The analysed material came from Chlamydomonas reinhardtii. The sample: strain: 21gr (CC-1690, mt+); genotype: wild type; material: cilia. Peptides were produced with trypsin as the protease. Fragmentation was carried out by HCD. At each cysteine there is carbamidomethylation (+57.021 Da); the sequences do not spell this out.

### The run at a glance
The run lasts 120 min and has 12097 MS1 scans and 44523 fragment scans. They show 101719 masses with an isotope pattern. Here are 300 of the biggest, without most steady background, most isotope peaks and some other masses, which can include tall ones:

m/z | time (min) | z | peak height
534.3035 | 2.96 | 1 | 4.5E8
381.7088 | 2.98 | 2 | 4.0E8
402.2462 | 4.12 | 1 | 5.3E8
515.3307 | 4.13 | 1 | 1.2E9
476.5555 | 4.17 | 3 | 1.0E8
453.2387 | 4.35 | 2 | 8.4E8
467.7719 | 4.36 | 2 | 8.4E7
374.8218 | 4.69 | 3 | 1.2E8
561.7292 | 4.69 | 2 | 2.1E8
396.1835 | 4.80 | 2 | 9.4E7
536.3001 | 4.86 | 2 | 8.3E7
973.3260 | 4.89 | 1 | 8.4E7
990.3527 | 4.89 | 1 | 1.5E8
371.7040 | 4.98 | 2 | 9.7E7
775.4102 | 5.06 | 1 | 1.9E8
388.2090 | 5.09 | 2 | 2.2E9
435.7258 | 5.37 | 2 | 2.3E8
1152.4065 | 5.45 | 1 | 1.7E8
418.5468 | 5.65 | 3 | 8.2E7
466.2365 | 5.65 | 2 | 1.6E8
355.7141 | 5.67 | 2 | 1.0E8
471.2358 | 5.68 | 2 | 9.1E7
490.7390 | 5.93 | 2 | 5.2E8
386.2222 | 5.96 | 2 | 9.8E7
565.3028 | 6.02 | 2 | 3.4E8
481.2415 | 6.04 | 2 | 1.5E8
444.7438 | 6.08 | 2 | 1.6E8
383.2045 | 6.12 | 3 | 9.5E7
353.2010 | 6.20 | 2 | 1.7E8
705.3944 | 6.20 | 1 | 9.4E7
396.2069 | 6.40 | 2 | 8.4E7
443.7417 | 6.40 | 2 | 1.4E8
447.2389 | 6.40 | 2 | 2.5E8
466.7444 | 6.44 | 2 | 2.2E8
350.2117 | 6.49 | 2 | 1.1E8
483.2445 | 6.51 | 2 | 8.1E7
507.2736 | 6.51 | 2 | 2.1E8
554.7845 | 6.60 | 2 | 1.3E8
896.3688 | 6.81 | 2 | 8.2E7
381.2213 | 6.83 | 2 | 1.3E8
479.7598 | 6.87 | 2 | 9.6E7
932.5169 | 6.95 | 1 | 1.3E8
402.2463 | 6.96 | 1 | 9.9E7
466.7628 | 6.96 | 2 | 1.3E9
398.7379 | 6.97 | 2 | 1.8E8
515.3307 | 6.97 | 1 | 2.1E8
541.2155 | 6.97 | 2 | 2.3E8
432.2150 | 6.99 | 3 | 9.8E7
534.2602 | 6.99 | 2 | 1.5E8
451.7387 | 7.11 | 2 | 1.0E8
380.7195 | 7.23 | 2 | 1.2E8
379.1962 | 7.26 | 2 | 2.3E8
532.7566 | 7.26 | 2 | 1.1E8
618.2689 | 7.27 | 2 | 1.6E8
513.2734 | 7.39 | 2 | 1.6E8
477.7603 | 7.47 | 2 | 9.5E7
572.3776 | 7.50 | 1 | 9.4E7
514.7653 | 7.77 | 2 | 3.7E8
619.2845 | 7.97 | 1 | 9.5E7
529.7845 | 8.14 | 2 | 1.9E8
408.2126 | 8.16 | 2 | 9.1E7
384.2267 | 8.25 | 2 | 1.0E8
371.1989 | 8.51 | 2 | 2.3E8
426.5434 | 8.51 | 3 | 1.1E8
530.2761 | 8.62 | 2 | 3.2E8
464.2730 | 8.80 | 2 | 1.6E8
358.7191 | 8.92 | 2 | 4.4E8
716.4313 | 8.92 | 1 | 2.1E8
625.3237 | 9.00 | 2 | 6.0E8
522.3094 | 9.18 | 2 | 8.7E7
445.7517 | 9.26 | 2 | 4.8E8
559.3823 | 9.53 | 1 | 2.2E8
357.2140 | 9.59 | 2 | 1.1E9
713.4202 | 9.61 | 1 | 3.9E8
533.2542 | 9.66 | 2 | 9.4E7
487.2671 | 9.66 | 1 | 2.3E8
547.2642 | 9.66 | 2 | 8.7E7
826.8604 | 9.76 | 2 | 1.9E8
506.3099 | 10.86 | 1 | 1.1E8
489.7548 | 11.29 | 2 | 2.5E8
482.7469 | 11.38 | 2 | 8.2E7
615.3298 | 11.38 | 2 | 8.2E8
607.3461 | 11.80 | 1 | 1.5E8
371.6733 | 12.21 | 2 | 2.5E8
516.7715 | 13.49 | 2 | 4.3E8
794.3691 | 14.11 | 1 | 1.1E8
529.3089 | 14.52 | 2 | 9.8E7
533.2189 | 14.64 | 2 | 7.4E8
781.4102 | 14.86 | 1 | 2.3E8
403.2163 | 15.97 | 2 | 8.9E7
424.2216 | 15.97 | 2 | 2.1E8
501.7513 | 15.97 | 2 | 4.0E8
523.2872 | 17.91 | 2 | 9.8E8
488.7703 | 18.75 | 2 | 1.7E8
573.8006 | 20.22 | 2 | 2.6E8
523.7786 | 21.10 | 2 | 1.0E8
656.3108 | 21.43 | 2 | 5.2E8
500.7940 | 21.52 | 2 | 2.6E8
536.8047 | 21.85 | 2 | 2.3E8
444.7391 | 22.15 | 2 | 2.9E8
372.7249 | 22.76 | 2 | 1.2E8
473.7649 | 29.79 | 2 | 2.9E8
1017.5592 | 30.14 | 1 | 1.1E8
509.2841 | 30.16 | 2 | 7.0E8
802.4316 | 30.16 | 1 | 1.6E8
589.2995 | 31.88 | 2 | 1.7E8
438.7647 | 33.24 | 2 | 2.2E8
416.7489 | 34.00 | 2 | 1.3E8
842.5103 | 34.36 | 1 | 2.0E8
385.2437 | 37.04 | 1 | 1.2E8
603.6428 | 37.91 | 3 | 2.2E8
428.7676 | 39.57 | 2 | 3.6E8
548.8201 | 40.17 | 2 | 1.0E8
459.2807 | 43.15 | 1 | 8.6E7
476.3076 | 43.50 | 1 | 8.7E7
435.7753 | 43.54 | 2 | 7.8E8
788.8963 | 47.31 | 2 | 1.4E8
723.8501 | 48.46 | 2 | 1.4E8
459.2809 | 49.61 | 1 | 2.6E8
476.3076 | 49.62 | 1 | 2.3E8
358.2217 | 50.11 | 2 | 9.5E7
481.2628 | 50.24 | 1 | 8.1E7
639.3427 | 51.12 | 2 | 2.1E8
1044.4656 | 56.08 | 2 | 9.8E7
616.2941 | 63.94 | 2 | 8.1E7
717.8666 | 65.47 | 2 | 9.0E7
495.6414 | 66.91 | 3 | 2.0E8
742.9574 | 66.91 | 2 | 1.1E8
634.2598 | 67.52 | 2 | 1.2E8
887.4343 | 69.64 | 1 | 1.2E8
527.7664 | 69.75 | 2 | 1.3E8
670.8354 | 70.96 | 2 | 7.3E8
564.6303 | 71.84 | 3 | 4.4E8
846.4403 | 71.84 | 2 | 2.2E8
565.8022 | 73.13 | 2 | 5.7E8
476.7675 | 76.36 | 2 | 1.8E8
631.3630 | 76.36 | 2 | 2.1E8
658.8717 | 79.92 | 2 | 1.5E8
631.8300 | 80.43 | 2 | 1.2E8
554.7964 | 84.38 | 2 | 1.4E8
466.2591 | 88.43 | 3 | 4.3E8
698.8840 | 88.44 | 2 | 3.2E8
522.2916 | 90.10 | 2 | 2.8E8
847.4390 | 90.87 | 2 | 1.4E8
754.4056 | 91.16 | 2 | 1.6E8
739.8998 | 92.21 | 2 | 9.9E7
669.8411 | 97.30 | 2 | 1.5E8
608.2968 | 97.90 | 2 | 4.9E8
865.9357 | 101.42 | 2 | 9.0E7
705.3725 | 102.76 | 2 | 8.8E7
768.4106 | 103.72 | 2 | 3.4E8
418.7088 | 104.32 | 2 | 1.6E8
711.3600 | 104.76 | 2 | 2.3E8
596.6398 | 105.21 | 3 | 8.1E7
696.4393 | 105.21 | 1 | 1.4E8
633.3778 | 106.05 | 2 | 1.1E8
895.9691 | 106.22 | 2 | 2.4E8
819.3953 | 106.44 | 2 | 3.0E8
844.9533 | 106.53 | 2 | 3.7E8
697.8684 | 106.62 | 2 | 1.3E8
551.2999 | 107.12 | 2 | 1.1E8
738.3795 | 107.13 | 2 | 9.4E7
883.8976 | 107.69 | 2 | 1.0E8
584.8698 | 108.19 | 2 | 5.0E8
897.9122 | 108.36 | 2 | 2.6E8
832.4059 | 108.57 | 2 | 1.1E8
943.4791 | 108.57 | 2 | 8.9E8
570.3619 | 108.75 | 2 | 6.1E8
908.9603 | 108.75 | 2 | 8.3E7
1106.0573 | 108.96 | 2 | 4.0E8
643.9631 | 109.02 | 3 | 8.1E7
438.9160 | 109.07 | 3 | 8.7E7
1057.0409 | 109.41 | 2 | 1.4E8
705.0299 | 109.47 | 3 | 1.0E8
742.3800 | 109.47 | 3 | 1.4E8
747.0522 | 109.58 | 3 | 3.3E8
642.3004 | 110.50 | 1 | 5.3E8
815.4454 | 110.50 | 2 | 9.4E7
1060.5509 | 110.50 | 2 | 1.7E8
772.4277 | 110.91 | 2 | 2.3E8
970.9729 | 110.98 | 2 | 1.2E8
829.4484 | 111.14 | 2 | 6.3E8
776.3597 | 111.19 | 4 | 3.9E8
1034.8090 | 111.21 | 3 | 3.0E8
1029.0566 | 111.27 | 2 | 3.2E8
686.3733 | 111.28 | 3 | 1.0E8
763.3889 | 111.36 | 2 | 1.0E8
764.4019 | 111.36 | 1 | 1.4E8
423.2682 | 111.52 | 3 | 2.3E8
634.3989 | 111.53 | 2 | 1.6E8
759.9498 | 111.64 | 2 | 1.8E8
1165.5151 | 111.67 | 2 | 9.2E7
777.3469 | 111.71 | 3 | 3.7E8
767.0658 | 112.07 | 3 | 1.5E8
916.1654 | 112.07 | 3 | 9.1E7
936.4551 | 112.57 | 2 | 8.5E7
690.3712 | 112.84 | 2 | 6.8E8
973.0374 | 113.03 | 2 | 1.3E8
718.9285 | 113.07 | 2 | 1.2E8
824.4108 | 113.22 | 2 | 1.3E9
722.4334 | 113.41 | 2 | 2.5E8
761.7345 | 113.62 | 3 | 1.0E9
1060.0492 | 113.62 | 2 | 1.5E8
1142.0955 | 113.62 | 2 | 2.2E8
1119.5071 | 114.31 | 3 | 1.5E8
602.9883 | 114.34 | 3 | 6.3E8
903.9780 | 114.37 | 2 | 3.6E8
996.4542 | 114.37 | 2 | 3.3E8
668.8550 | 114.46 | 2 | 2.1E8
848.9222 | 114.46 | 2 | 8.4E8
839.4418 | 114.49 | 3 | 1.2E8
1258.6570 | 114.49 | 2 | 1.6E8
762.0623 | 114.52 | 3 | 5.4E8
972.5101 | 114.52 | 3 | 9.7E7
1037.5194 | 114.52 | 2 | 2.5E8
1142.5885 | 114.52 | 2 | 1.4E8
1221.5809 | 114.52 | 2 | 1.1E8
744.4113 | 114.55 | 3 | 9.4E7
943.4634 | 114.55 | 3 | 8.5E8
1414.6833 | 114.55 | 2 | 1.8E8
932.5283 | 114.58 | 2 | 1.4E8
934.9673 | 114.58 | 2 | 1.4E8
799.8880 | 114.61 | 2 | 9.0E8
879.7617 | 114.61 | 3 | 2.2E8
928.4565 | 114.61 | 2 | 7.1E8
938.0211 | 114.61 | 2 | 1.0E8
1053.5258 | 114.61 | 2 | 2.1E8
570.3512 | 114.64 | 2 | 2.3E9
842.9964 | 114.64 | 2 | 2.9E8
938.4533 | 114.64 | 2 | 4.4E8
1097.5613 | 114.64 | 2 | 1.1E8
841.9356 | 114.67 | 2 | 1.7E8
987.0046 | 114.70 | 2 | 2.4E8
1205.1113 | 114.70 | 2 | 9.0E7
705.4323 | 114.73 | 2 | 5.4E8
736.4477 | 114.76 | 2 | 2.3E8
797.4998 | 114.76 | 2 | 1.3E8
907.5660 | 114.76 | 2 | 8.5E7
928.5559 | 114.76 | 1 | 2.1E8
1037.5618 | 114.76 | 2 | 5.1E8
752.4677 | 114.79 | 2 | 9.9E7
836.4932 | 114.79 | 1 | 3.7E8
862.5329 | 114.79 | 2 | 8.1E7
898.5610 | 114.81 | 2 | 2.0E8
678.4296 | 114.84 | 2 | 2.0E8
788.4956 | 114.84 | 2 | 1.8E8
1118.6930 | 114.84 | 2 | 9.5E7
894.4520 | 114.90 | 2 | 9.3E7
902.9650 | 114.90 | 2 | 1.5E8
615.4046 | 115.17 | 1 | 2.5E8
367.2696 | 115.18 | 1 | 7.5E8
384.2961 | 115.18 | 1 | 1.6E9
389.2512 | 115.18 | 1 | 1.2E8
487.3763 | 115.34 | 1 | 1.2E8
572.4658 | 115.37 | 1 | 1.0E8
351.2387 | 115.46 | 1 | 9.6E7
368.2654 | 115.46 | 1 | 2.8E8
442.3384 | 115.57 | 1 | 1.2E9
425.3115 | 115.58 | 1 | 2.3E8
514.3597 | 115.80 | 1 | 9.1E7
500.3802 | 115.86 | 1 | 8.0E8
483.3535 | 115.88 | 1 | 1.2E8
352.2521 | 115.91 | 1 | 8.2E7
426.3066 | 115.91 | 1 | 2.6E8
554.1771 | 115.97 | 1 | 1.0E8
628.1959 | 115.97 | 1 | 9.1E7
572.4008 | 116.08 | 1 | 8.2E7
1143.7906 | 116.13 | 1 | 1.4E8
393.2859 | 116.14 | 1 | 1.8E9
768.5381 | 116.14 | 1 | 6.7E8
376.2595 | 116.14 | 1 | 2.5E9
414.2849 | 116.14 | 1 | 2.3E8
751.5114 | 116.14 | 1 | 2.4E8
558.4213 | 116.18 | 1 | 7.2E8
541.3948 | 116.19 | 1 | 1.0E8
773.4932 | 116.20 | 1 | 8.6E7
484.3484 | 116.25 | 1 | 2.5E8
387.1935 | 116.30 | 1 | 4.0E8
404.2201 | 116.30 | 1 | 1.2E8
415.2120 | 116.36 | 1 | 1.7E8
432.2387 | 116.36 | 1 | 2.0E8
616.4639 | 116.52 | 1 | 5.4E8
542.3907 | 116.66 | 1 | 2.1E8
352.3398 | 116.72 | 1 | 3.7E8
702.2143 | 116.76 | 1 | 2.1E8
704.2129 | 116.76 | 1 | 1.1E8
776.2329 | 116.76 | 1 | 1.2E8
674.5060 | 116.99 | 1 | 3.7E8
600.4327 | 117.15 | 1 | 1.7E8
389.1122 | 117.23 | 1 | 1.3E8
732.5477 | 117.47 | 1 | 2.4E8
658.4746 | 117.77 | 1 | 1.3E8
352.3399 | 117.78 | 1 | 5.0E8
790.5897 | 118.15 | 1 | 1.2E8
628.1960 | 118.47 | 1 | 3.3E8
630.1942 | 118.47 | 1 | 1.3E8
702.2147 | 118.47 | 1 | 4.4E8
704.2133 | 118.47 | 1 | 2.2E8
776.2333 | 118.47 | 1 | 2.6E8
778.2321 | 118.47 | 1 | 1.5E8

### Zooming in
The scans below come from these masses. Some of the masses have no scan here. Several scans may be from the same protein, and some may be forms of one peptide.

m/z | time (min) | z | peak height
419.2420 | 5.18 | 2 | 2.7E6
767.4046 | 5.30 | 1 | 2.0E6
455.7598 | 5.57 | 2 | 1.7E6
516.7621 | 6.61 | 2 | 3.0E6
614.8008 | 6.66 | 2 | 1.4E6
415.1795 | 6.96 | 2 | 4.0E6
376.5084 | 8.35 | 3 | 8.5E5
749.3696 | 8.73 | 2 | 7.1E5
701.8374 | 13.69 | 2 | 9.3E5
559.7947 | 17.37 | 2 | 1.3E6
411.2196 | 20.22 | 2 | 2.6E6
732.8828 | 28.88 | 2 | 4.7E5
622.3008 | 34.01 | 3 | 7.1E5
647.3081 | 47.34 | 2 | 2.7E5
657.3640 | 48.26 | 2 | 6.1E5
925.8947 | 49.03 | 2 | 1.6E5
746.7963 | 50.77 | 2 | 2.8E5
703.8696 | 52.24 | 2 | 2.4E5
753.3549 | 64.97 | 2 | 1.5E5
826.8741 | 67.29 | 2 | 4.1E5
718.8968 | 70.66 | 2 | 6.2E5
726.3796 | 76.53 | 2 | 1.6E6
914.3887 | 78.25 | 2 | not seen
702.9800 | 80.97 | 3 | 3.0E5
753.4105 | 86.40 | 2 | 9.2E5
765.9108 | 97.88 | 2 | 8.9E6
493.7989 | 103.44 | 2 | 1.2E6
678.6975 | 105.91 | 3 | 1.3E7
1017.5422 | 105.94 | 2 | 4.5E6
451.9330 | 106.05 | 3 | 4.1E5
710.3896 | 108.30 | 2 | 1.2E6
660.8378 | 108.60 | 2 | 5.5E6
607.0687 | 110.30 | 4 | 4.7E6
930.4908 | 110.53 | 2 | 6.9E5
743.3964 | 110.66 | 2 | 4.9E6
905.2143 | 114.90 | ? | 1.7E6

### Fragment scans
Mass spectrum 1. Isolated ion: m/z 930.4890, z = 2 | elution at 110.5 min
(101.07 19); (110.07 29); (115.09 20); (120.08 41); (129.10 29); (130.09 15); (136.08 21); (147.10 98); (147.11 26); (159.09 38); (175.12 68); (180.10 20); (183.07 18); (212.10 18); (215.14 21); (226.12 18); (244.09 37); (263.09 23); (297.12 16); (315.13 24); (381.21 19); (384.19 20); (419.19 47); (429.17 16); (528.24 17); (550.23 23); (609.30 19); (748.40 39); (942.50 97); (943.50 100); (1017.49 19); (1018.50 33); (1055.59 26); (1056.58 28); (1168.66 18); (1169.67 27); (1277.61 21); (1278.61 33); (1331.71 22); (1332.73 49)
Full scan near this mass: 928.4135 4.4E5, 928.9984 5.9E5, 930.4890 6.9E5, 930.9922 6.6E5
Explained peaks: 136.08 Y immonium | 175.12 y1 | 212.10 int. PGG | 244.09 b2 | 297.12 b3-H2O | 315.13 b3 | 429.17 b4 | 528.24 b5 | 942.50 y10 | 943.50 y10 isotope | 1055.59 y11 | 1168.66 y12 | 1169.67 y12 isotope
Peptide matches:
1. NEANVYLLPGGTVAAVDR isolated at M+1 90%

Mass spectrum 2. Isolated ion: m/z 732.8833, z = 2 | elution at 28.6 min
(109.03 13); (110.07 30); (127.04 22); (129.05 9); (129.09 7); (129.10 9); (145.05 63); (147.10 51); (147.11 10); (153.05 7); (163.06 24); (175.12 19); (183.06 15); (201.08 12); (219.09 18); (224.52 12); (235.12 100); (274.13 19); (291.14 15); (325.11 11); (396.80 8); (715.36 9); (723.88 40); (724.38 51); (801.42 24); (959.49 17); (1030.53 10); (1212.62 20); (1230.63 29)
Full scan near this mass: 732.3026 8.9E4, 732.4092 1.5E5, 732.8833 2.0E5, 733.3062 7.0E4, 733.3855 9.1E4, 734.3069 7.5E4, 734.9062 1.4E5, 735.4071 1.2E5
Explained peaks: 110.07 H immonium | 175.12 y1 | 235.12 b2 | 723.88 precursor-H2O++ | 724.38 precursor-H2O++ isotope | 801.42 y9 | 959.49 y11 | 1030.53 y12
Peptide matches:
1. HPSLASAPGTGGSLGR 90%

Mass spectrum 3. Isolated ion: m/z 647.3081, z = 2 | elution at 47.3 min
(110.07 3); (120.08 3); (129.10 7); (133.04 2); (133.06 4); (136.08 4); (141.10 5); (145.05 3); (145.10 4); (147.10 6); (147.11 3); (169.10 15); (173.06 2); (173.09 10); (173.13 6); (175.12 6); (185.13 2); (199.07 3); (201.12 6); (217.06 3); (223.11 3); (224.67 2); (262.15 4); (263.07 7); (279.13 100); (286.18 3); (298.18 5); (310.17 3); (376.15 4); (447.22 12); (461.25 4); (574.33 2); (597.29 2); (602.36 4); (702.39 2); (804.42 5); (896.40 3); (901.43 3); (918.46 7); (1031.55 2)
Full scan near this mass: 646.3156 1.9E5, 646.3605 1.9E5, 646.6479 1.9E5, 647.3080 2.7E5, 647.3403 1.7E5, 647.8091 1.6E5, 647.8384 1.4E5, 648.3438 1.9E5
Explained peaks: 175.12 y1 | 199.07 b2-CH4SO | 262.15 y2 | 263.07 b2 | 376.15 b3 | 602.36 y5 | 804.42 y7 | 901.43 y8-NH3 | 918.46 y8 | 1031.55 y9
Peptide matches:
1. M[+15.9949]DLNSDNLISR 99%

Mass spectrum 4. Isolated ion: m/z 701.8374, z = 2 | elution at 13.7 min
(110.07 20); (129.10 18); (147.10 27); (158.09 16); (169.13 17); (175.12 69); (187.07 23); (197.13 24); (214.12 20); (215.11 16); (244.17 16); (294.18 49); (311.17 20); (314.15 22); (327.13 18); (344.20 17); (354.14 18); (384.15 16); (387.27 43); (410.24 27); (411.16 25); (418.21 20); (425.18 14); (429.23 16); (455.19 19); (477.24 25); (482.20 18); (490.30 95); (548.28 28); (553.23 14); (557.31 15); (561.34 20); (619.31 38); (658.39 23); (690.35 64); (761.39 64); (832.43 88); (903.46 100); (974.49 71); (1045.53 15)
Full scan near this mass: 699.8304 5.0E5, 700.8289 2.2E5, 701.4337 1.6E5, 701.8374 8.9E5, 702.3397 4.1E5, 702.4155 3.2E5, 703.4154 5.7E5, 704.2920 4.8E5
Explained peaks: 158.09 y1-NH3 | 175.12 y1 | 187.07 b2 | 214.12 int. AAA | 215.11 y2-NH3 | 411.16 b6-H2O | 477.24 y5 | 482.20 b7-H2O | 548.28 y6 | 553.23 b8-H2O | 619.31 y7 | 690.35 y8 | 761.39 y9 | 832.43 y10 | 903.46 y11 | 974.49 y12 | 1045.53 y13
Peptide matches:
1. GEGGGAAAAAAAAGTSGR 99%

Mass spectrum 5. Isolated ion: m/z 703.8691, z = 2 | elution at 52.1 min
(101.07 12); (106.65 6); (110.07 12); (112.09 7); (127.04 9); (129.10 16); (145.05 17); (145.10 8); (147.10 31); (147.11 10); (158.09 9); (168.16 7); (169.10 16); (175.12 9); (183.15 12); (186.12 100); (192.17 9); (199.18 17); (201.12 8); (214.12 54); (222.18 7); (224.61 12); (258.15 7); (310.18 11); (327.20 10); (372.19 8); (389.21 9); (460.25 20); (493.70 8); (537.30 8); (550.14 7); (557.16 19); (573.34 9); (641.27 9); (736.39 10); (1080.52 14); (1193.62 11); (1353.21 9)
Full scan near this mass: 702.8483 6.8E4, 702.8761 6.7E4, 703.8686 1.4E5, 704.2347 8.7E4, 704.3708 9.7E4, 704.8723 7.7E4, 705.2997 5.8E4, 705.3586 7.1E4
Explained peaks: 101.07 Q immonium | 129.10 y1-H2O | 147.11 y1 | 186.12 a2 | 201.12 int. LS | 214.12 b2 | 258.15 y2-NH3 | 310.18 b3-NH3 | 327.20 b3 | 372.19 y3-NH3 | 389.21 y3 | 460.25 y4 | 573.34 y5 | 736.39 y6 | 1080.52 y9 | 1193.62 y10
Peptide matches:
1. NVLSQEYIANQK 99%

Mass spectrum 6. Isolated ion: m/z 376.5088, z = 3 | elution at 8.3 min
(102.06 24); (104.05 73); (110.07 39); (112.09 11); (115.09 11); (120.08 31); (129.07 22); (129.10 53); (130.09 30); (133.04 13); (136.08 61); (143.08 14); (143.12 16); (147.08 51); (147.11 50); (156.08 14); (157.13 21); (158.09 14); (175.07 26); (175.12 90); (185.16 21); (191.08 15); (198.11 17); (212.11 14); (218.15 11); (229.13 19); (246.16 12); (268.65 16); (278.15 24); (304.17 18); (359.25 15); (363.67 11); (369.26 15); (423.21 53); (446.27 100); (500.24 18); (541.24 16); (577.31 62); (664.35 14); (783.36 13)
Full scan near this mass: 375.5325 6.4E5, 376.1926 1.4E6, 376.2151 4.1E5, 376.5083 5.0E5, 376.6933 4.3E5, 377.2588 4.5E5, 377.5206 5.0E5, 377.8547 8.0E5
Explained peaks: 102.06 E immonium | 104.05 M immonium | 110.07 H immonium | 112.09 R-NH3 immonium | 133.04 C(cam) immonium | 157.13 a2 | 158.09 y1-NH3 | 175.12 y1 | 363.67 y6++ | 500.24 y4 | 783.36 y7
Peptide matches:
1. LACGPEGMHR 90%

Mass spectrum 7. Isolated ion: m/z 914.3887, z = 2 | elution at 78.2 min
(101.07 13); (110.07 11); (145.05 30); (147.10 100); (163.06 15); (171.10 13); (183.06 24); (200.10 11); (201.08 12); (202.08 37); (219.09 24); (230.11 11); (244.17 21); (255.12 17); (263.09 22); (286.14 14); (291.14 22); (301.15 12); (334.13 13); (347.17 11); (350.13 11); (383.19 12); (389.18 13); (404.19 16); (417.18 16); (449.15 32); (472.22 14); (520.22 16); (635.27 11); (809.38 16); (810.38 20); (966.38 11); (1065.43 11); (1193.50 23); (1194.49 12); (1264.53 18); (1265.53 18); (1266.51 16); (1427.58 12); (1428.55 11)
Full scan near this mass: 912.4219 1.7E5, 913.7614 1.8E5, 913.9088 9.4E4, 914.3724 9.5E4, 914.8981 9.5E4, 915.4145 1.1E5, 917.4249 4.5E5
Explained peaks: 101.07 Q immonium | 202.08 b2 | 244.17 y2 | 404.19 y3 | 635.27 b6 | 966.38 y7 | 1065.43 y8 | 1193.50 y10 | 1264.53 y11 | 1265.53 y11 isotope | 1427.58 y12
Peptide matches:
1. NSAQYAGAVECWSCPK 90%

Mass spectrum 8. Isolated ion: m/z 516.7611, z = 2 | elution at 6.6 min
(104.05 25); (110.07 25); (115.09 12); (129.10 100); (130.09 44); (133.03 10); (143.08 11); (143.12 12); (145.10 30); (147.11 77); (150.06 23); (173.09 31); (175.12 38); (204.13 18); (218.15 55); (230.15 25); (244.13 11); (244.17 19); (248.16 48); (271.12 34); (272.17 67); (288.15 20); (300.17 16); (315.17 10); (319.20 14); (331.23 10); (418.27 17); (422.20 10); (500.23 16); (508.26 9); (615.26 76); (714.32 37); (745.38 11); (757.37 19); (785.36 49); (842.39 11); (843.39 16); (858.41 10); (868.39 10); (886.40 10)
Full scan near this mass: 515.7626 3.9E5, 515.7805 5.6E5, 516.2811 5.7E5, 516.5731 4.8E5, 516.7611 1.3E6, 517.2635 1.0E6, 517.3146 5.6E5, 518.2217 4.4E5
Explained peaks: 104.05 M immonium | 129.10 y1-H2O | 130.09 y1-NH3 | 145.10 int. AT-CO | 147.11 y1 | 173.09 int. AT | 230.15 y2-H2O | 248.16 y2 | 271.12 b2-NH3 | 288.15 b2 | 319.20 y3 | 418.27 y4 | 500.23 b4 | 615.26 b5 | 714.32 b6 | 745.38 y7 | 757.37 a7 | 785.36 b7 | 858.41 a8 | 868.39 b8-H2O | 886.40 b8
Peptide matches:
1. MRPDDVATK 99%

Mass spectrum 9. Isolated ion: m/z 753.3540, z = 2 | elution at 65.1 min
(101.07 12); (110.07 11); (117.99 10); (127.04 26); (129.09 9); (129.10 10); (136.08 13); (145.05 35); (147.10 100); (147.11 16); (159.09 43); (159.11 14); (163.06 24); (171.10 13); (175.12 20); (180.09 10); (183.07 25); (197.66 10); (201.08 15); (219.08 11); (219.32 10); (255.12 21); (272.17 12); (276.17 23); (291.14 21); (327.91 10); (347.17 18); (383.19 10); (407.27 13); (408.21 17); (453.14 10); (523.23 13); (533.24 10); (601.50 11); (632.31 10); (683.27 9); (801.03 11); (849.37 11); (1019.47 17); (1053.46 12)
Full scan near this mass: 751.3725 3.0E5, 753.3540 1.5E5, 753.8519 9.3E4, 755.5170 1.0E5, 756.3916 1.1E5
Explained peaks: no ion series assigned
Peptide matches: not identified

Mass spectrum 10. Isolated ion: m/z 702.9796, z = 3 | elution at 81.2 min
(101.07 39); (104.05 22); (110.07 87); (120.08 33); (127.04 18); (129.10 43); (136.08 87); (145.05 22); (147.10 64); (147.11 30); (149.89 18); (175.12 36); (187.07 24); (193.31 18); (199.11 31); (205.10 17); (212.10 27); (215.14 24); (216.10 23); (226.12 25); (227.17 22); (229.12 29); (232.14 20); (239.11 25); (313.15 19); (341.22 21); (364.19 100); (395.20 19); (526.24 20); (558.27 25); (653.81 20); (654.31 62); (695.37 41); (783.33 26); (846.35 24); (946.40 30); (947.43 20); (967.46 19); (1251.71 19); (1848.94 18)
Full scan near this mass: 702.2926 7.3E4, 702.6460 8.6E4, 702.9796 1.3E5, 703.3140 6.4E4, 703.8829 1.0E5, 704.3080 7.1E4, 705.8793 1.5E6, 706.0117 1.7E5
Explained peaks: 101.07 Q immonium | 104.05 M immonium | 110.07 H immonium | 136.08 Y immonium | 175.12 y1 | 232.14 y2 | 395.20 y3 | 526.24 y4 | 558.27 b5 | 654.31 y5 | 846.35 b8 | 946.40 y7
Peptide matches:
1. YGTHVAGCVSQYEQMYGR isolated at M+1 90%

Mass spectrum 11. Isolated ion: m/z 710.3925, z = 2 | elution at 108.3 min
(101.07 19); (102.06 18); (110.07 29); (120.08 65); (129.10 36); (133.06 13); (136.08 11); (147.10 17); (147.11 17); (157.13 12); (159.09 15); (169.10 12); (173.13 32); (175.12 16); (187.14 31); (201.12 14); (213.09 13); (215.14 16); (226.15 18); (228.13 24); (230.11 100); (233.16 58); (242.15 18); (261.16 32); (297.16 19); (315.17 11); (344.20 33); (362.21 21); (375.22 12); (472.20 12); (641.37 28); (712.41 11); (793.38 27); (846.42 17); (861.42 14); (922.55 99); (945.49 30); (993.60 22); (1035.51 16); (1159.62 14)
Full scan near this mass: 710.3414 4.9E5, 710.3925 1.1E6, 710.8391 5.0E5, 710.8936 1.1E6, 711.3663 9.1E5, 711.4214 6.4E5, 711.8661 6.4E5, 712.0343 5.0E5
Explained peaks: 101.07 Q immonium | 102.06 E immonium | 120.08 F immonium | 129.10 y1-H2O | 147.11 y1 | 233.16 a2 | 261.16 b2 | 344.20 b3-H2O | 362.21 b3 | 375.22 y3 | 472.20 int. VQDE | 846.42 y7 | 945.49 y8 | 1159.62 y10
Peptide matches:
1. LFTIVQDEVVEK 99%
Likely also present: SIGGLAPLAPIQQR, charge 2, m/z 710.92; its peaks: 175.12 y1 | 201.12 b2 | 315.17 b4 | 641.37 y5 | 712.41 y6 | 922.55 y8

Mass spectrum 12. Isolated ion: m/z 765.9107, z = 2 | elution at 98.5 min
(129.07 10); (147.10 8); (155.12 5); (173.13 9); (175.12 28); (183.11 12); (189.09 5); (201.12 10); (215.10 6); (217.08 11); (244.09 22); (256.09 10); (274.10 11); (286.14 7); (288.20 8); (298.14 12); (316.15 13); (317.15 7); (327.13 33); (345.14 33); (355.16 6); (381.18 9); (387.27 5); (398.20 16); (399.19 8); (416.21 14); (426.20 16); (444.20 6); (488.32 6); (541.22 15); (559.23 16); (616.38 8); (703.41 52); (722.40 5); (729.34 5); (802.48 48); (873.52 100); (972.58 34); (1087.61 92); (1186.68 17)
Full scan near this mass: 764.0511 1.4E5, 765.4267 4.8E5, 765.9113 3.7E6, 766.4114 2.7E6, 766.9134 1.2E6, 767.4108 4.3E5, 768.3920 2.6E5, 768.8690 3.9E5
Explained peaks: 175.12 y1 | 215.10 b2 | 286.14 b3 | 288.20 y2 | 317.15 int. AASS | 426.20 b5-H2O | 1087.61 y10
Peptide matches:
1. DVAASSGQIDIVSLR 70%

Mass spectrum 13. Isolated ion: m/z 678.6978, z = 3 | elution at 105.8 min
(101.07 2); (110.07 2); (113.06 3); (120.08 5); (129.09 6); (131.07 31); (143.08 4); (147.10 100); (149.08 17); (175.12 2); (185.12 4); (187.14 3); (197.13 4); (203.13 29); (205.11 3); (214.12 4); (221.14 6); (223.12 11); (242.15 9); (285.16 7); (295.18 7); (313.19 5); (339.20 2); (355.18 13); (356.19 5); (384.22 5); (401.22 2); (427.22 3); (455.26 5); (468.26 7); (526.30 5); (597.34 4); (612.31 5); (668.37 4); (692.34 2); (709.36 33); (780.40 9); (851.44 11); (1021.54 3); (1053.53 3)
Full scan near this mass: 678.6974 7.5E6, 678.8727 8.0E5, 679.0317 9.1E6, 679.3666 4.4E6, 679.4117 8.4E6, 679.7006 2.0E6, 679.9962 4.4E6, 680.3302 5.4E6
Explained peaks: 101.07 Q immonium | 143.08 b2 | 175.12 y1 | 214.12 b3 | 285.16 b4 | 356.19 b5 | 709.36 b10-H2O
Peptide matches:
1. AAAAAAAASALSDYSGRLQLR 85%

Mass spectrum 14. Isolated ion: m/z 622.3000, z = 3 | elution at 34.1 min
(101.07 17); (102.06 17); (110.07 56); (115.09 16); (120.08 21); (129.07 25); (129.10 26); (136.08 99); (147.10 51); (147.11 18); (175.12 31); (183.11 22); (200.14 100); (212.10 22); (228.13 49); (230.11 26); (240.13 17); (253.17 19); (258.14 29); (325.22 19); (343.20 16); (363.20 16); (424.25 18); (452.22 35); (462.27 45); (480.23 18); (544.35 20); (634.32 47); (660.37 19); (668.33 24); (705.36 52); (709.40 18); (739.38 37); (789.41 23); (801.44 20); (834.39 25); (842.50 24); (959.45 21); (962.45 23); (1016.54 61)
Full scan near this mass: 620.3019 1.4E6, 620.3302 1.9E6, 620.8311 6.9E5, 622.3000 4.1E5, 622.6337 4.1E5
Explained peaks: 102.06 E immonium | 136.08 Y immonium | 175.12 y1 | 253.17 b2-NH3 | 363.20 y3 | 462.27 y4 | 480.23 b9++ | 634.32 y6 | 668.33 b6 | 705.36 y7 | 739.38 b7 | 834.39 y8 | 959.45 b9 | 962.45 y10
Peptide matches:
1. LRPGEDAYGAEAGDVSTR isolated at M+1 99%

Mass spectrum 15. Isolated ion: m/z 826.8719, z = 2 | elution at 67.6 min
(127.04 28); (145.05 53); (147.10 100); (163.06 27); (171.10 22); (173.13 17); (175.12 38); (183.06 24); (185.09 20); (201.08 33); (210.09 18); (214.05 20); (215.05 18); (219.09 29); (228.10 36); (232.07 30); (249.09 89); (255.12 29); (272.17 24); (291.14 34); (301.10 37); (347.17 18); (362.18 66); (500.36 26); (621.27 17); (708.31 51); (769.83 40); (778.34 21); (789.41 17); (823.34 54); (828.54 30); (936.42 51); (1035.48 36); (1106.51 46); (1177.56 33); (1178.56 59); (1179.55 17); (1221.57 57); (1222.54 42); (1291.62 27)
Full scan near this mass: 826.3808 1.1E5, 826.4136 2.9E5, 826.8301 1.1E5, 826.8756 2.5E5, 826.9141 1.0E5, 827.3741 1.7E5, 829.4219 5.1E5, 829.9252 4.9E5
Explained peaks: 175.12 y1 | 232.07 b2 | 301.10 b3-H2O | 621.27 y6 | 708.31 y7 | 823.34 y8 | 936.42 y9 | 1035.48 y10 | 1221.57 y12
Peptide matches:
1. ACSLGEVIDSGGTACR 99%

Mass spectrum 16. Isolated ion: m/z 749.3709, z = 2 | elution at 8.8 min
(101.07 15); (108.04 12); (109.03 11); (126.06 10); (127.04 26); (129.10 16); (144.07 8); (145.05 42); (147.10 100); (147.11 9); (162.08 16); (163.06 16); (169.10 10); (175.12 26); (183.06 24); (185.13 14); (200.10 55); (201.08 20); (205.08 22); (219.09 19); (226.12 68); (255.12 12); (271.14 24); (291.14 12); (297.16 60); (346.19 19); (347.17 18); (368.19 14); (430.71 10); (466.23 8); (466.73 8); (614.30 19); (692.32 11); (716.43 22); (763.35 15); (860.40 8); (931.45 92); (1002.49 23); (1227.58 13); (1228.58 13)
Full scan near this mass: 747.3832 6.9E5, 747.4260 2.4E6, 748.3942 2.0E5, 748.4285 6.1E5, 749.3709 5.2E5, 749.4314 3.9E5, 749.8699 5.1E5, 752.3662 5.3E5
Explained peaks: 101.07 Q immonium | 129.10 y1-H2O | 147.11 y1 | 200.10 b2 | 271.14 b3 | 297.16 int. QAP | 368.19 b4 | 466.23 y11++ | 466.73 y11++ isotope | 614.30 y14++ | 692.32 y8 | 763.35 y9 | 931.45 y11 | 1002.49 y12 | 1227.58 y14 | 1228.58 y14 isotope
Peptide matches:
1. AQAPQAPAAGGGTTGDK 99%

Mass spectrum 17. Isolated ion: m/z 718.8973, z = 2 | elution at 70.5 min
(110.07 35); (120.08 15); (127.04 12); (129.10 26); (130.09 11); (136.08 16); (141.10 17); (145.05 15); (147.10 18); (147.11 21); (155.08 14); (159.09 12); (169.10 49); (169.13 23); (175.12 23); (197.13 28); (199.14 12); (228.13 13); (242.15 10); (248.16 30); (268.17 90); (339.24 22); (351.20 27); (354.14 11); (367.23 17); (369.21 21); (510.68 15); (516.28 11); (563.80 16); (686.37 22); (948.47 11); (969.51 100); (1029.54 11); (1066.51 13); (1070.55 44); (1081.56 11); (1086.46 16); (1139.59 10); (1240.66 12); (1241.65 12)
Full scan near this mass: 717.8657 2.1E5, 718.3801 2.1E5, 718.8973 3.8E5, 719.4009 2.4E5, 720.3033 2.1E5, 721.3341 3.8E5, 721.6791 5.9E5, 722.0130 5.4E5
Explained peaks: 169.13 a2 | 175.12 y1 | 197.13 b2 | 242.15 int. VAA | 268.17 b3 | 339.24 a4 | 367.23 b4 | 369.21 int. PAVT | 516.28 y5 | 969.51 y9 | 1070.55 y10 | 1240.66 y12
Peptide matches:
1. VPAVTPEQVAAQAR 90%

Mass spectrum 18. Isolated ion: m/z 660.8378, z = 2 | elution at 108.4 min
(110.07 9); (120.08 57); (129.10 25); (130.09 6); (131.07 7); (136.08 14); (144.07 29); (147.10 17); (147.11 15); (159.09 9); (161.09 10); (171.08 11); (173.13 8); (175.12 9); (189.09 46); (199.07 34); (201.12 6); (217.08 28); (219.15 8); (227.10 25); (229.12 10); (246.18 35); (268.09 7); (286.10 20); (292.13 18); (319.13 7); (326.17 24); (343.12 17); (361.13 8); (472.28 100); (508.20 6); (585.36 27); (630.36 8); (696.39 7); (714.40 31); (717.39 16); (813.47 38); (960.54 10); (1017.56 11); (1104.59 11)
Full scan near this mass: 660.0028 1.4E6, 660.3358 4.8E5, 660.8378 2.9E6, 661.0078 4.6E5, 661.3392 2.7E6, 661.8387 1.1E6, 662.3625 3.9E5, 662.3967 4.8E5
Explained peaks: 120.08 F immonium | 129.10 y1-H2O | 130.09 y1-NH3 | 147.11 y1 | 189.09 a2 | 199.07 b2-H2O | 201.12 int. VE-CO | 217.08 b2 | 227.10 int. PE | 229.12 int. VE | 246.18 y2 | 286.10 b3-H2O | 292.13 int. SGF | 326.17 int. PEV | 343.12 b4-H2O | 361.13 b4 | 472.28 y4 | 508.20 b5 | 585.36 y5 | 696.39 y6-H2O | 714.40 y6 | 813.47 y7 | 960.54 y8 | 1017.56 y9 | 1104.59 y10
Peptide matches:
1. DTSGFVELPEVK 99%

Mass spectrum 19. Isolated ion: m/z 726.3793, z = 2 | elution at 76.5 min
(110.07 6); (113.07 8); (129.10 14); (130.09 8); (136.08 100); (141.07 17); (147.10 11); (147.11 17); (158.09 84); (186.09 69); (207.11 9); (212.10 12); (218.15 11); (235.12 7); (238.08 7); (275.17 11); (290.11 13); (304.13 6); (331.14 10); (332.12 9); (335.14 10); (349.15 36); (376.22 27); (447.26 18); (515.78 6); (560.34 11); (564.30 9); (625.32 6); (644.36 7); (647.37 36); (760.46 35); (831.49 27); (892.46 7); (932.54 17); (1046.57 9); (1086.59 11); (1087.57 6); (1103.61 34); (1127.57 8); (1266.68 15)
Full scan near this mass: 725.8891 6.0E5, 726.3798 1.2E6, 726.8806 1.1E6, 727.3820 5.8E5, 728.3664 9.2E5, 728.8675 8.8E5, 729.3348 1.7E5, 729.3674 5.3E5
Explained peaks: 129.10 y1-H2O | 130.09 y1-NH3 | 136.08 Y immonium | 147.11 y1 | 158.09 a2 | 186.09 b2 | 218.15 y2 | 275.17 y3 | 331.14 b3-H2O | 332.12 b3-NH3 | 335.14 int. YGN | 349.15 b3 | 376.22 y4 | 447.26 y5 | 560.34 y6 | 625.32 y13-NH3++ | 647.37 y7 | 760.46 y8 | 831.49 y9 | 932.54 y10 | 1046.57 y11 | 1103.61 y12 | 1266.68 y13
Peptide matches:
1. NAYGNTALSLATGAK 99%

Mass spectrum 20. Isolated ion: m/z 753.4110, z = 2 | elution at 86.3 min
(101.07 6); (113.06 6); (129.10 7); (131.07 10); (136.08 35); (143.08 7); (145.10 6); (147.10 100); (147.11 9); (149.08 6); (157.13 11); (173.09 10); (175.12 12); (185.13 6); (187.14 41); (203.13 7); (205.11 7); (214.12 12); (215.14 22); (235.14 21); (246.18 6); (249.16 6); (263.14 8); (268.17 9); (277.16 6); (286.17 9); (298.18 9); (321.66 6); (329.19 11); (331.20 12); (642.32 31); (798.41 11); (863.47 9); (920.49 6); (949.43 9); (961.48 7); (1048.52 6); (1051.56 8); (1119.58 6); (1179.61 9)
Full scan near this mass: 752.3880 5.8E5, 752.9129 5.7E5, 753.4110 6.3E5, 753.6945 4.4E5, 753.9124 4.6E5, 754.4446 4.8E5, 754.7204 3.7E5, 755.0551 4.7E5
Explained peaks: 101.07 Q immonium | 143.08 b2 | 175.12 y1 | 214.12 b3 | 1051.56 y9 | 1179.61 y11
Peptide matches:
1. AAAIGAFQTTQLSAR 80%
2. LAAEGEARYERLK 5%
More than one peptide fits the precursor and some of the fragments.

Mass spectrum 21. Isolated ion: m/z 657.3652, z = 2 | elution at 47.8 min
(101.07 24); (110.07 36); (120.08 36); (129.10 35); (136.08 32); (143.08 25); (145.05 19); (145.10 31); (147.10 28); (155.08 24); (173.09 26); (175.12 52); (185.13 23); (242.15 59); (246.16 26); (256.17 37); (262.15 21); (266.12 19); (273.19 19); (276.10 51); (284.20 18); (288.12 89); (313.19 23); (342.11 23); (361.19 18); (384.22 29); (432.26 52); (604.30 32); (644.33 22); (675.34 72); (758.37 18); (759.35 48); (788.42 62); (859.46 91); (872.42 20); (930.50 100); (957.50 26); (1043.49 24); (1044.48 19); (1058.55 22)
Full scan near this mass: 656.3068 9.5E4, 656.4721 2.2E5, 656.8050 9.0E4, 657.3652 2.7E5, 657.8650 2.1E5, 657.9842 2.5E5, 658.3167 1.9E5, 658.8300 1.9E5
Explained peaks: 101.07 Q immonium | 143.08 b2 | 175.12 y1 | 246.16 y2 | 256.17 b3 | 313.19 int. ALQ | 384.22 b4 | 604.30 y5 | 675.34 y6 | 788.42 y7 | 859.46 y8 | 930.50 y9 | 1058.55 y10
Peptide matches:
1. AALQAAIATQEAR 99%
Likely also present: HQSTTFGVAGGGGGGGPDGLSR, charge 3, m/z 657.98; its peaks: 262.15 y2 | 266.12 b2 | 432.26 y4 | 644.33 y6 | 758.37 y8 | 759.35 b7 | 872.42 y10 | 1043.49 b11

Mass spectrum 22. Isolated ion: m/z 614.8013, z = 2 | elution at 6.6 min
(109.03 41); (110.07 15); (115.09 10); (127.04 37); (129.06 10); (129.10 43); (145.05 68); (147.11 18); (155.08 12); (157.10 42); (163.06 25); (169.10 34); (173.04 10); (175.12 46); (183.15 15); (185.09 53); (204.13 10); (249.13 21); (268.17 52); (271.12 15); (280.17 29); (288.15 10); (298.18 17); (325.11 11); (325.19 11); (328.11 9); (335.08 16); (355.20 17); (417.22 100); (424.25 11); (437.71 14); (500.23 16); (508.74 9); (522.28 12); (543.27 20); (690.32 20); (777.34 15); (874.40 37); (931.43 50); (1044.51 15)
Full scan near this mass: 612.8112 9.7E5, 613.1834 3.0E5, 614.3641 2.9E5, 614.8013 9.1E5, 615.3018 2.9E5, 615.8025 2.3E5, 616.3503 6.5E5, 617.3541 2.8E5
Explained peaks: 129.10 y1-H2O | 147.11 y1 | 157.10 a2 | 185.09 b2 | 204.13 y2 | 268.17 int. PLG | 280.17 b3-H2O | 298.18 b3 | 355.20 b4 | 437.71 y12++ | 690.32 y10 | 874.40 y12 | 931.43 y13 | 1044.51 y14
Peptide matches:
1. SPLGPSGGGGGGGSGK 90%

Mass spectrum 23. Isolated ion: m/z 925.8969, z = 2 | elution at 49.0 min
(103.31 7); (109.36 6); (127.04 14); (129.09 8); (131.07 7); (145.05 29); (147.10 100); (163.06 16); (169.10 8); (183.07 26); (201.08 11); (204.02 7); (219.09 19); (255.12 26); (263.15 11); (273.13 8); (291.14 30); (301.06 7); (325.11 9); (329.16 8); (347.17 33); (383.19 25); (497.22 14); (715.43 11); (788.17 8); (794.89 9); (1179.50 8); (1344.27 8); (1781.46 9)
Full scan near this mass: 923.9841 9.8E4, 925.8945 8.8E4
Explained peaks: no ion series assigned
Peptide matches: unknown

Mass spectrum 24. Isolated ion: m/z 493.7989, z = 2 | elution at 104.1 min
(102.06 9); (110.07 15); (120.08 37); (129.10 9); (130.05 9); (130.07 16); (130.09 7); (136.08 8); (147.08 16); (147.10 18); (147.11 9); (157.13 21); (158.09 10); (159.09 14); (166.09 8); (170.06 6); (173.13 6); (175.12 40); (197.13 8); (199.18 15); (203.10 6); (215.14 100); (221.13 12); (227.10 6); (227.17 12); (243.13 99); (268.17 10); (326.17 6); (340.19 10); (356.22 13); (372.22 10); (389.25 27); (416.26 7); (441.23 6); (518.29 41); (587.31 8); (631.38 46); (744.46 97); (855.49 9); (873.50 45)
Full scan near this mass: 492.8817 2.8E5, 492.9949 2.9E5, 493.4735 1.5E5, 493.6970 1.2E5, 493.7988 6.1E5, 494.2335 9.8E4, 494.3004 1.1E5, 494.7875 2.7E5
Explained peaks: no ion series assigned
Peptide matches: unknown

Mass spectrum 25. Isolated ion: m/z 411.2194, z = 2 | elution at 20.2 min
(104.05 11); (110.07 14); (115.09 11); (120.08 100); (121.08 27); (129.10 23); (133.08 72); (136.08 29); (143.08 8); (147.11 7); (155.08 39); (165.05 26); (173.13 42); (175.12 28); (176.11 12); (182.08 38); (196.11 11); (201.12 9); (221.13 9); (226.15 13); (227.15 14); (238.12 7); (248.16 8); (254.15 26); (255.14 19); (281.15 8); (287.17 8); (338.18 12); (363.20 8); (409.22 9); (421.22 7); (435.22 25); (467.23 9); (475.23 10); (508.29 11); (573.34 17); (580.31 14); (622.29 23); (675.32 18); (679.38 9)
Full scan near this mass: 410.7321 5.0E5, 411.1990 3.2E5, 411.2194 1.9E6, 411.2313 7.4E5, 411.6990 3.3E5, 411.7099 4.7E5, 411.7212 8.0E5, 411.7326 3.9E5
Explained peaks: no ion series assigned
Peptide matches: not identified

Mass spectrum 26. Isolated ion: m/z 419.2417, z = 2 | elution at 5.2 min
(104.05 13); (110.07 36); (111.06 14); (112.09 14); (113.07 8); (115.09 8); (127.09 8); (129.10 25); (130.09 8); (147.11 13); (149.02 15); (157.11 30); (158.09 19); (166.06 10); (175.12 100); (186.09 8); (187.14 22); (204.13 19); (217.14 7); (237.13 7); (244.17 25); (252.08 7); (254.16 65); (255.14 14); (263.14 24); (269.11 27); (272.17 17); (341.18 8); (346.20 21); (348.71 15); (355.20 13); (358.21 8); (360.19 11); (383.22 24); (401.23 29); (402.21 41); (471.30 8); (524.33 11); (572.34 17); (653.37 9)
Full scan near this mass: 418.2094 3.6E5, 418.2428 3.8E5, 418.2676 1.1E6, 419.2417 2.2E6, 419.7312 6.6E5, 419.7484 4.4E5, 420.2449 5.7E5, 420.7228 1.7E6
Explained peaks: no ion series assigned
Peptide matches: unidentified

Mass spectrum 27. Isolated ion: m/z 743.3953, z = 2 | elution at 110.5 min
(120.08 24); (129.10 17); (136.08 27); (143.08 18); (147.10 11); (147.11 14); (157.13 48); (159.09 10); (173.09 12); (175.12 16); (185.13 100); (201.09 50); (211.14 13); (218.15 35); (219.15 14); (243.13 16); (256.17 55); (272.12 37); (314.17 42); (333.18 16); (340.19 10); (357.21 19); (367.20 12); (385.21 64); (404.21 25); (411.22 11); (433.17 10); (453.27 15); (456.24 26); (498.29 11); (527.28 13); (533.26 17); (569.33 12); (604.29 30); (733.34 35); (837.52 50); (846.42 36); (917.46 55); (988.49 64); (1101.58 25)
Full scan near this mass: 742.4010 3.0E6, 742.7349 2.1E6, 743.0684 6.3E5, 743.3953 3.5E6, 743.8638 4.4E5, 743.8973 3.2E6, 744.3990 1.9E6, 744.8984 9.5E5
Explained peaks: 129.10 y1-H2O | 143.08 int. AA | 147.11 y1 | 157.13 a2 | 173.09 int. AE-CO | 185.13 b2 | 201.09 int. AE | 218.15 y2 | 243.13 int. EL | 256.17 b3 | 272.12 int. AAE | 314.17 int. AEL | 333.18 y3 | 357.21 a4 | 367.20 b4-H2O | 385.21 b4 | 404.21 y4 | 498.29 b5 | 533.26 y5 | 569.33 b6 | 604.29 y6 | 733.34 y7 | 846.42 y8 | 917.46 y9 | 988.49 y10 | 1101.58 y11
Peptide matches:
1. LAAELAALEAEADAK 99%

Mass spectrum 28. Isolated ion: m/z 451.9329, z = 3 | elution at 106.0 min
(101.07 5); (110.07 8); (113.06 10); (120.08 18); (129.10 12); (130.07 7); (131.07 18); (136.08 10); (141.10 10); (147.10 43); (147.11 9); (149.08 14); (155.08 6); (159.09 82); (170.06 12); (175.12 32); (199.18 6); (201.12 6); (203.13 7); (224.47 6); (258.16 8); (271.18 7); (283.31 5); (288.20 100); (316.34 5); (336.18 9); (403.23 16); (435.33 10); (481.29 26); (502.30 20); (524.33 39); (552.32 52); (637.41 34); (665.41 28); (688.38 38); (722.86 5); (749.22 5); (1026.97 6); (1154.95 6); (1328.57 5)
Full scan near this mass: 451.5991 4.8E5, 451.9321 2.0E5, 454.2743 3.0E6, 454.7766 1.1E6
Explained peaks: 159.09 W immonium | 175.12 y1 | 271.18 y2-NH3 | 288.20 y2 | 336.18 y5-NH3++ | 403.23 y3 | 481.29 b5 | 502.30 y4 | 524.33 a6 | 552.32 b6 | 637.41 a7 | 665.41 b7 | 688.38 y5
Peptide matches:
1. RVPAGALWVDLR isolated at M+1 99%

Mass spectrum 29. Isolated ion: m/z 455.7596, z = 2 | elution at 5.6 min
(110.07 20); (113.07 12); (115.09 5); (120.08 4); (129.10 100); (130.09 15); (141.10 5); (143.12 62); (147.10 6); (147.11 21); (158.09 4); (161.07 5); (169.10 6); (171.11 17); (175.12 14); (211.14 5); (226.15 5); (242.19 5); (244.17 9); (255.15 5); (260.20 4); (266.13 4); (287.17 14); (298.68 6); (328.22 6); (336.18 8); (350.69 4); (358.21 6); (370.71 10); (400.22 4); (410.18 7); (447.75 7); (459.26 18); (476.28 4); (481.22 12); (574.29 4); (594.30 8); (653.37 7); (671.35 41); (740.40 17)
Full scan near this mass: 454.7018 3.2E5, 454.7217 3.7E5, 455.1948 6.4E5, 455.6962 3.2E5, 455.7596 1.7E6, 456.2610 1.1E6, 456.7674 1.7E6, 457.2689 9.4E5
Explained peaks: 110.07 H immonium | 129.10 y1-H2O | 130.09 y1-NH3 | 143.12 a2 | 147.11 y1 | 171.11 b2 | 242.19 y2-H2O | 260.20 y2 | 298.68 y5++ | 370.71 y7++ | 410.18 int. SGHQ | 653.37 y6 | 740.40 y7
Peptide matches:
1. GLSGHQALK 99%

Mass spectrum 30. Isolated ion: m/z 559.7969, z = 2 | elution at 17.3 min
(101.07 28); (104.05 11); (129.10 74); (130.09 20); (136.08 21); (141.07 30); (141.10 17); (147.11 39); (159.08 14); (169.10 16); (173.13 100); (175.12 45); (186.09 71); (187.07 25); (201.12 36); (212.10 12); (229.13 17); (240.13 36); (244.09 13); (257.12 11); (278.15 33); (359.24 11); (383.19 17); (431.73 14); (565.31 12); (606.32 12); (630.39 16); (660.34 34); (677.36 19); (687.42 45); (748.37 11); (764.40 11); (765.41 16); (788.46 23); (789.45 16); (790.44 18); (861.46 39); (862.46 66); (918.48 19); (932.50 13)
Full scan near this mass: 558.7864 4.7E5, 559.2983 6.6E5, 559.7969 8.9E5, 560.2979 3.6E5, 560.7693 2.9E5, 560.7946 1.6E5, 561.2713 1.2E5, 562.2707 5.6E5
Explained peaks: 159.08 a2 | 175.12 y1 | 187.07 b2 | 229.13 y2-NH3 | 244.09 b3 | 359.24 y3 | 630.39 y6 | 687.42 y7 | 788.46 y8 | 932.50 y10
Peptide matches:
1. ADGSTGGTILAR 99%

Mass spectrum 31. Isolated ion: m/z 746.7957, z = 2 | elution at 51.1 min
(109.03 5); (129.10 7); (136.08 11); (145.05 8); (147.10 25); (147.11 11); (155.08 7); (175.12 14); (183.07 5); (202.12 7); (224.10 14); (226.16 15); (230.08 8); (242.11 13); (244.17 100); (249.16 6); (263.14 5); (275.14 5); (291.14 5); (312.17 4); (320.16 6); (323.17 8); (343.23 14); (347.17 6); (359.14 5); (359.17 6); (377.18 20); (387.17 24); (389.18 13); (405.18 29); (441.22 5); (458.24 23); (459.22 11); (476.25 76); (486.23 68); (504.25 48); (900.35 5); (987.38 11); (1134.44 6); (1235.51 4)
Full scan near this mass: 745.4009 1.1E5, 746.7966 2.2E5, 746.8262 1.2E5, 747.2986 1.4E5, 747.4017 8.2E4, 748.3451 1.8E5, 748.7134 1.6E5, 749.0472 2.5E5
Explained peaks: 136.08 Y immonium | 175.12 y1 | 359.14 b3 | 900.35 y7 | 987.38 y8 | 1134.44 y9 | 1235.51 y10
Peptide matches:
1. CPTFSACDYTDR 90%

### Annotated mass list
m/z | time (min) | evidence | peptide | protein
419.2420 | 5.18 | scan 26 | no label | -
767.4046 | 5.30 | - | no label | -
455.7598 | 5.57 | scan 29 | GLSGHQALK | Uncharacterized protein (A0A2K3DQB9)
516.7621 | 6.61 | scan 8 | MRPDDVATK | Uncharacterized protein (A8I1Y7)
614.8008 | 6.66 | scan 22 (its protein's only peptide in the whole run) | SPLGPSGGGGGGGSGK | PAS domain-containing protein (A0A2K3CNT5) (rests on one peptide)
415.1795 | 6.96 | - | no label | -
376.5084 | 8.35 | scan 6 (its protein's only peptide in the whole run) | LACGPEGMHR | Leucine--tRNA ligase (A0A2K3DQF5) (rests on one peptide)
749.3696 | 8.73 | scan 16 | AQAPQAPAAGGGTTGDK | Uncharacterized protein (A0A2K3DJ48)
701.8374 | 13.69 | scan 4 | GEGGGAAAAAAAAGTSGR | EF-hand domain-containing protein (A0A2K3E7D7)
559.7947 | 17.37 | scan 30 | ADGSTGGTILAR | Uncharacterized protein (A0A2K3DQB9)
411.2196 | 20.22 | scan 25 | no label | -
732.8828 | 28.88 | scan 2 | HPSLASAPGTGGSLGR | Uncharacterized protein (A0A2K3DQB9)
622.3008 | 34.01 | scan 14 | LRPGEDAYGAEAGDVSTR isolated at M+1 | Uncharacterized protein (A0A2K3DJ48)
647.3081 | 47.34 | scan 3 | M[+15.9949]DLNSDNLISR | EF-hand domain-containing protein (A0A2K3CSU1)
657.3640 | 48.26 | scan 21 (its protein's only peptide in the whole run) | AALQAAIATQEAR | NB-ARC domain-containing protein (A0A2K3CPB8) (rests on one peptide)
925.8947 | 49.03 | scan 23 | no label | -
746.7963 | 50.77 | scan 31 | CPTFSACDYTDR | EF-hand domain-containing protein (A0A2K3E7D7)
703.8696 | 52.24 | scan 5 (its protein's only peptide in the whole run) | NVLSQEYIANQK | Uncharacterized protein (A8HP90) (rests on one peptide)
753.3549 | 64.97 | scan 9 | no label | -
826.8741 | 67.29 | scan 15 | ACSLGEVIDSGGTACR | EF-hand domain-containing protein (A0A2K3E7D7)
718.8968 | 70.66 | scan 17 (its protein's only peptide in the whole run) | VPAVTPEQVAAQAR | Uncharacterized protein (A0A2K3DUW3) (rests on one peptide)
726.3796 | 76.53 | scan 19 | NAYGNTALSLATGAK | FAP120
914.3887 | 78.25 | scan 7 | NSAQYAGAVECWSCPK | EF-hand domain-containing protein (A0A2K3E7D7)
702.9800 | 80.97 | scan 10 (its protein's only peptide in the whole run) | YGTHVAGCVSQYEQMYGR isolated at M+1 | NB-ARC domain-containing protein (A0A2K3CPB8) (rests on one peptide)
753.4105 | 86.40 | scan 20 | AAAIGAFQTTQLSAR (uncertain) | EF-hand domain-containing protein (A0A2K3E7D7), if the peptide is right
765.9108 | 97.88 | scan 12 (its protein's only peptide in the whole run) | DVAASSGQIDIVSLR (uncertain) | Uncharacterized protein (A0A2K3DRF6), if the peptide is right (rests on one peptide)
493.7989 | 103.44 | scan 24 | no label | -
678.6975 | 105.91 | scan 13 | AAAAAAAASALSDYSGRLQLR | Uncharacterized protein (A0A2K3DJ48)
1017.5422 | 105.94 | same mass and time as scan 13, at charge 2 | AAAAAAAASALSDYSGRLQLR | Uncharacterized protein (A0A2K3DJ48)
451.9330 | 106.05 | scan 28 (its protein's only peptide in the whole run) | RVPAGALWVDLR isolated at M+1 | NB-ARC domain-containing protein (A0A2K3CPB8) (rests on one peptide)
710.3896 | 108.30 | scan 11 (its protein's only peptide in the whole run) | LFTIVQDEVVEK | Glycolipid transfer protein domain-containing protein (A0A2K3D402) (rests on one peptide)
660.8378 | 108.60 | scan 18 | DTSGFVELPEVK | EF-hand domain-containing protein (A0A2K3CSU1)
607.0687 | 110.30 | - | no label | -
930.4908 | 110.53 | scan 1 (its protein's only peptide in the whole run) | NEANVYLLPGGTVAAVDR isolated at M+1 | PAS domain-containing protein (A0A2K3CNT5) (rests on one peptide)
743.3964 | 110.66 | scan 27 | LAAELAALEAEADAK | FAP120
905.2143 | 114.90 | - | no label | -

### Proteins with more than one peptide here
- Scans 1 and 22: 2 peptides of PAS domain-containing protein (CHLRE_17g698903v5, A0A2K3CNT5). These scans cover residues 744-761 and 3435-3450 of its 3486 residues.
- Scans 2, 29 and 30: 3 peptides of Uncharacterized protein (CHLRE_06g291850v5, A0A2K3DQB9). These scans cover residues 138-149, 543-551 and 558-573 of its 860 residues.
- Scans 3 and 18: 2 peptides of EF-hand domain-containing protein (CHLRE_16g650750v5, A0A2K3CSU1). These scans cover residues 117-127 and 196-207 of its 255 residues.
- Scans 4, 7, 15 and 31: 4 peptides of EF-hand domain-containing protein (CHLRE_01g040850v5, A0A2K3E7D7). These scans cover residues 364-379, 681-696, 817-828 and 1147-1164 of its 2022 residues. Scan 20 may belong here too.
- Scans 10, 21 and 28: 3 peptides of NB-ARC domain-containing protein (CHLRE_17g706250v5, A0A2K3CPB8). These scans cover residues 469-481, 653-664 and 1010-1027 of its 1331 residues.
- Scans 13, 14 and 16: 3 peptides of Uncharacterized protein (CHLRE_07g322600v5, A0A2K3DJ48). These scans cover residues 168-188, 245-261 and 1086-1103 of its 1685 residues.
- Scans 19 and 27: 2 peptides of Axonemal inner arm dynein I1/f subunit (FAP120, A8I2N3). These scans cover residues 155-169 and 188-202 of its 294 residues.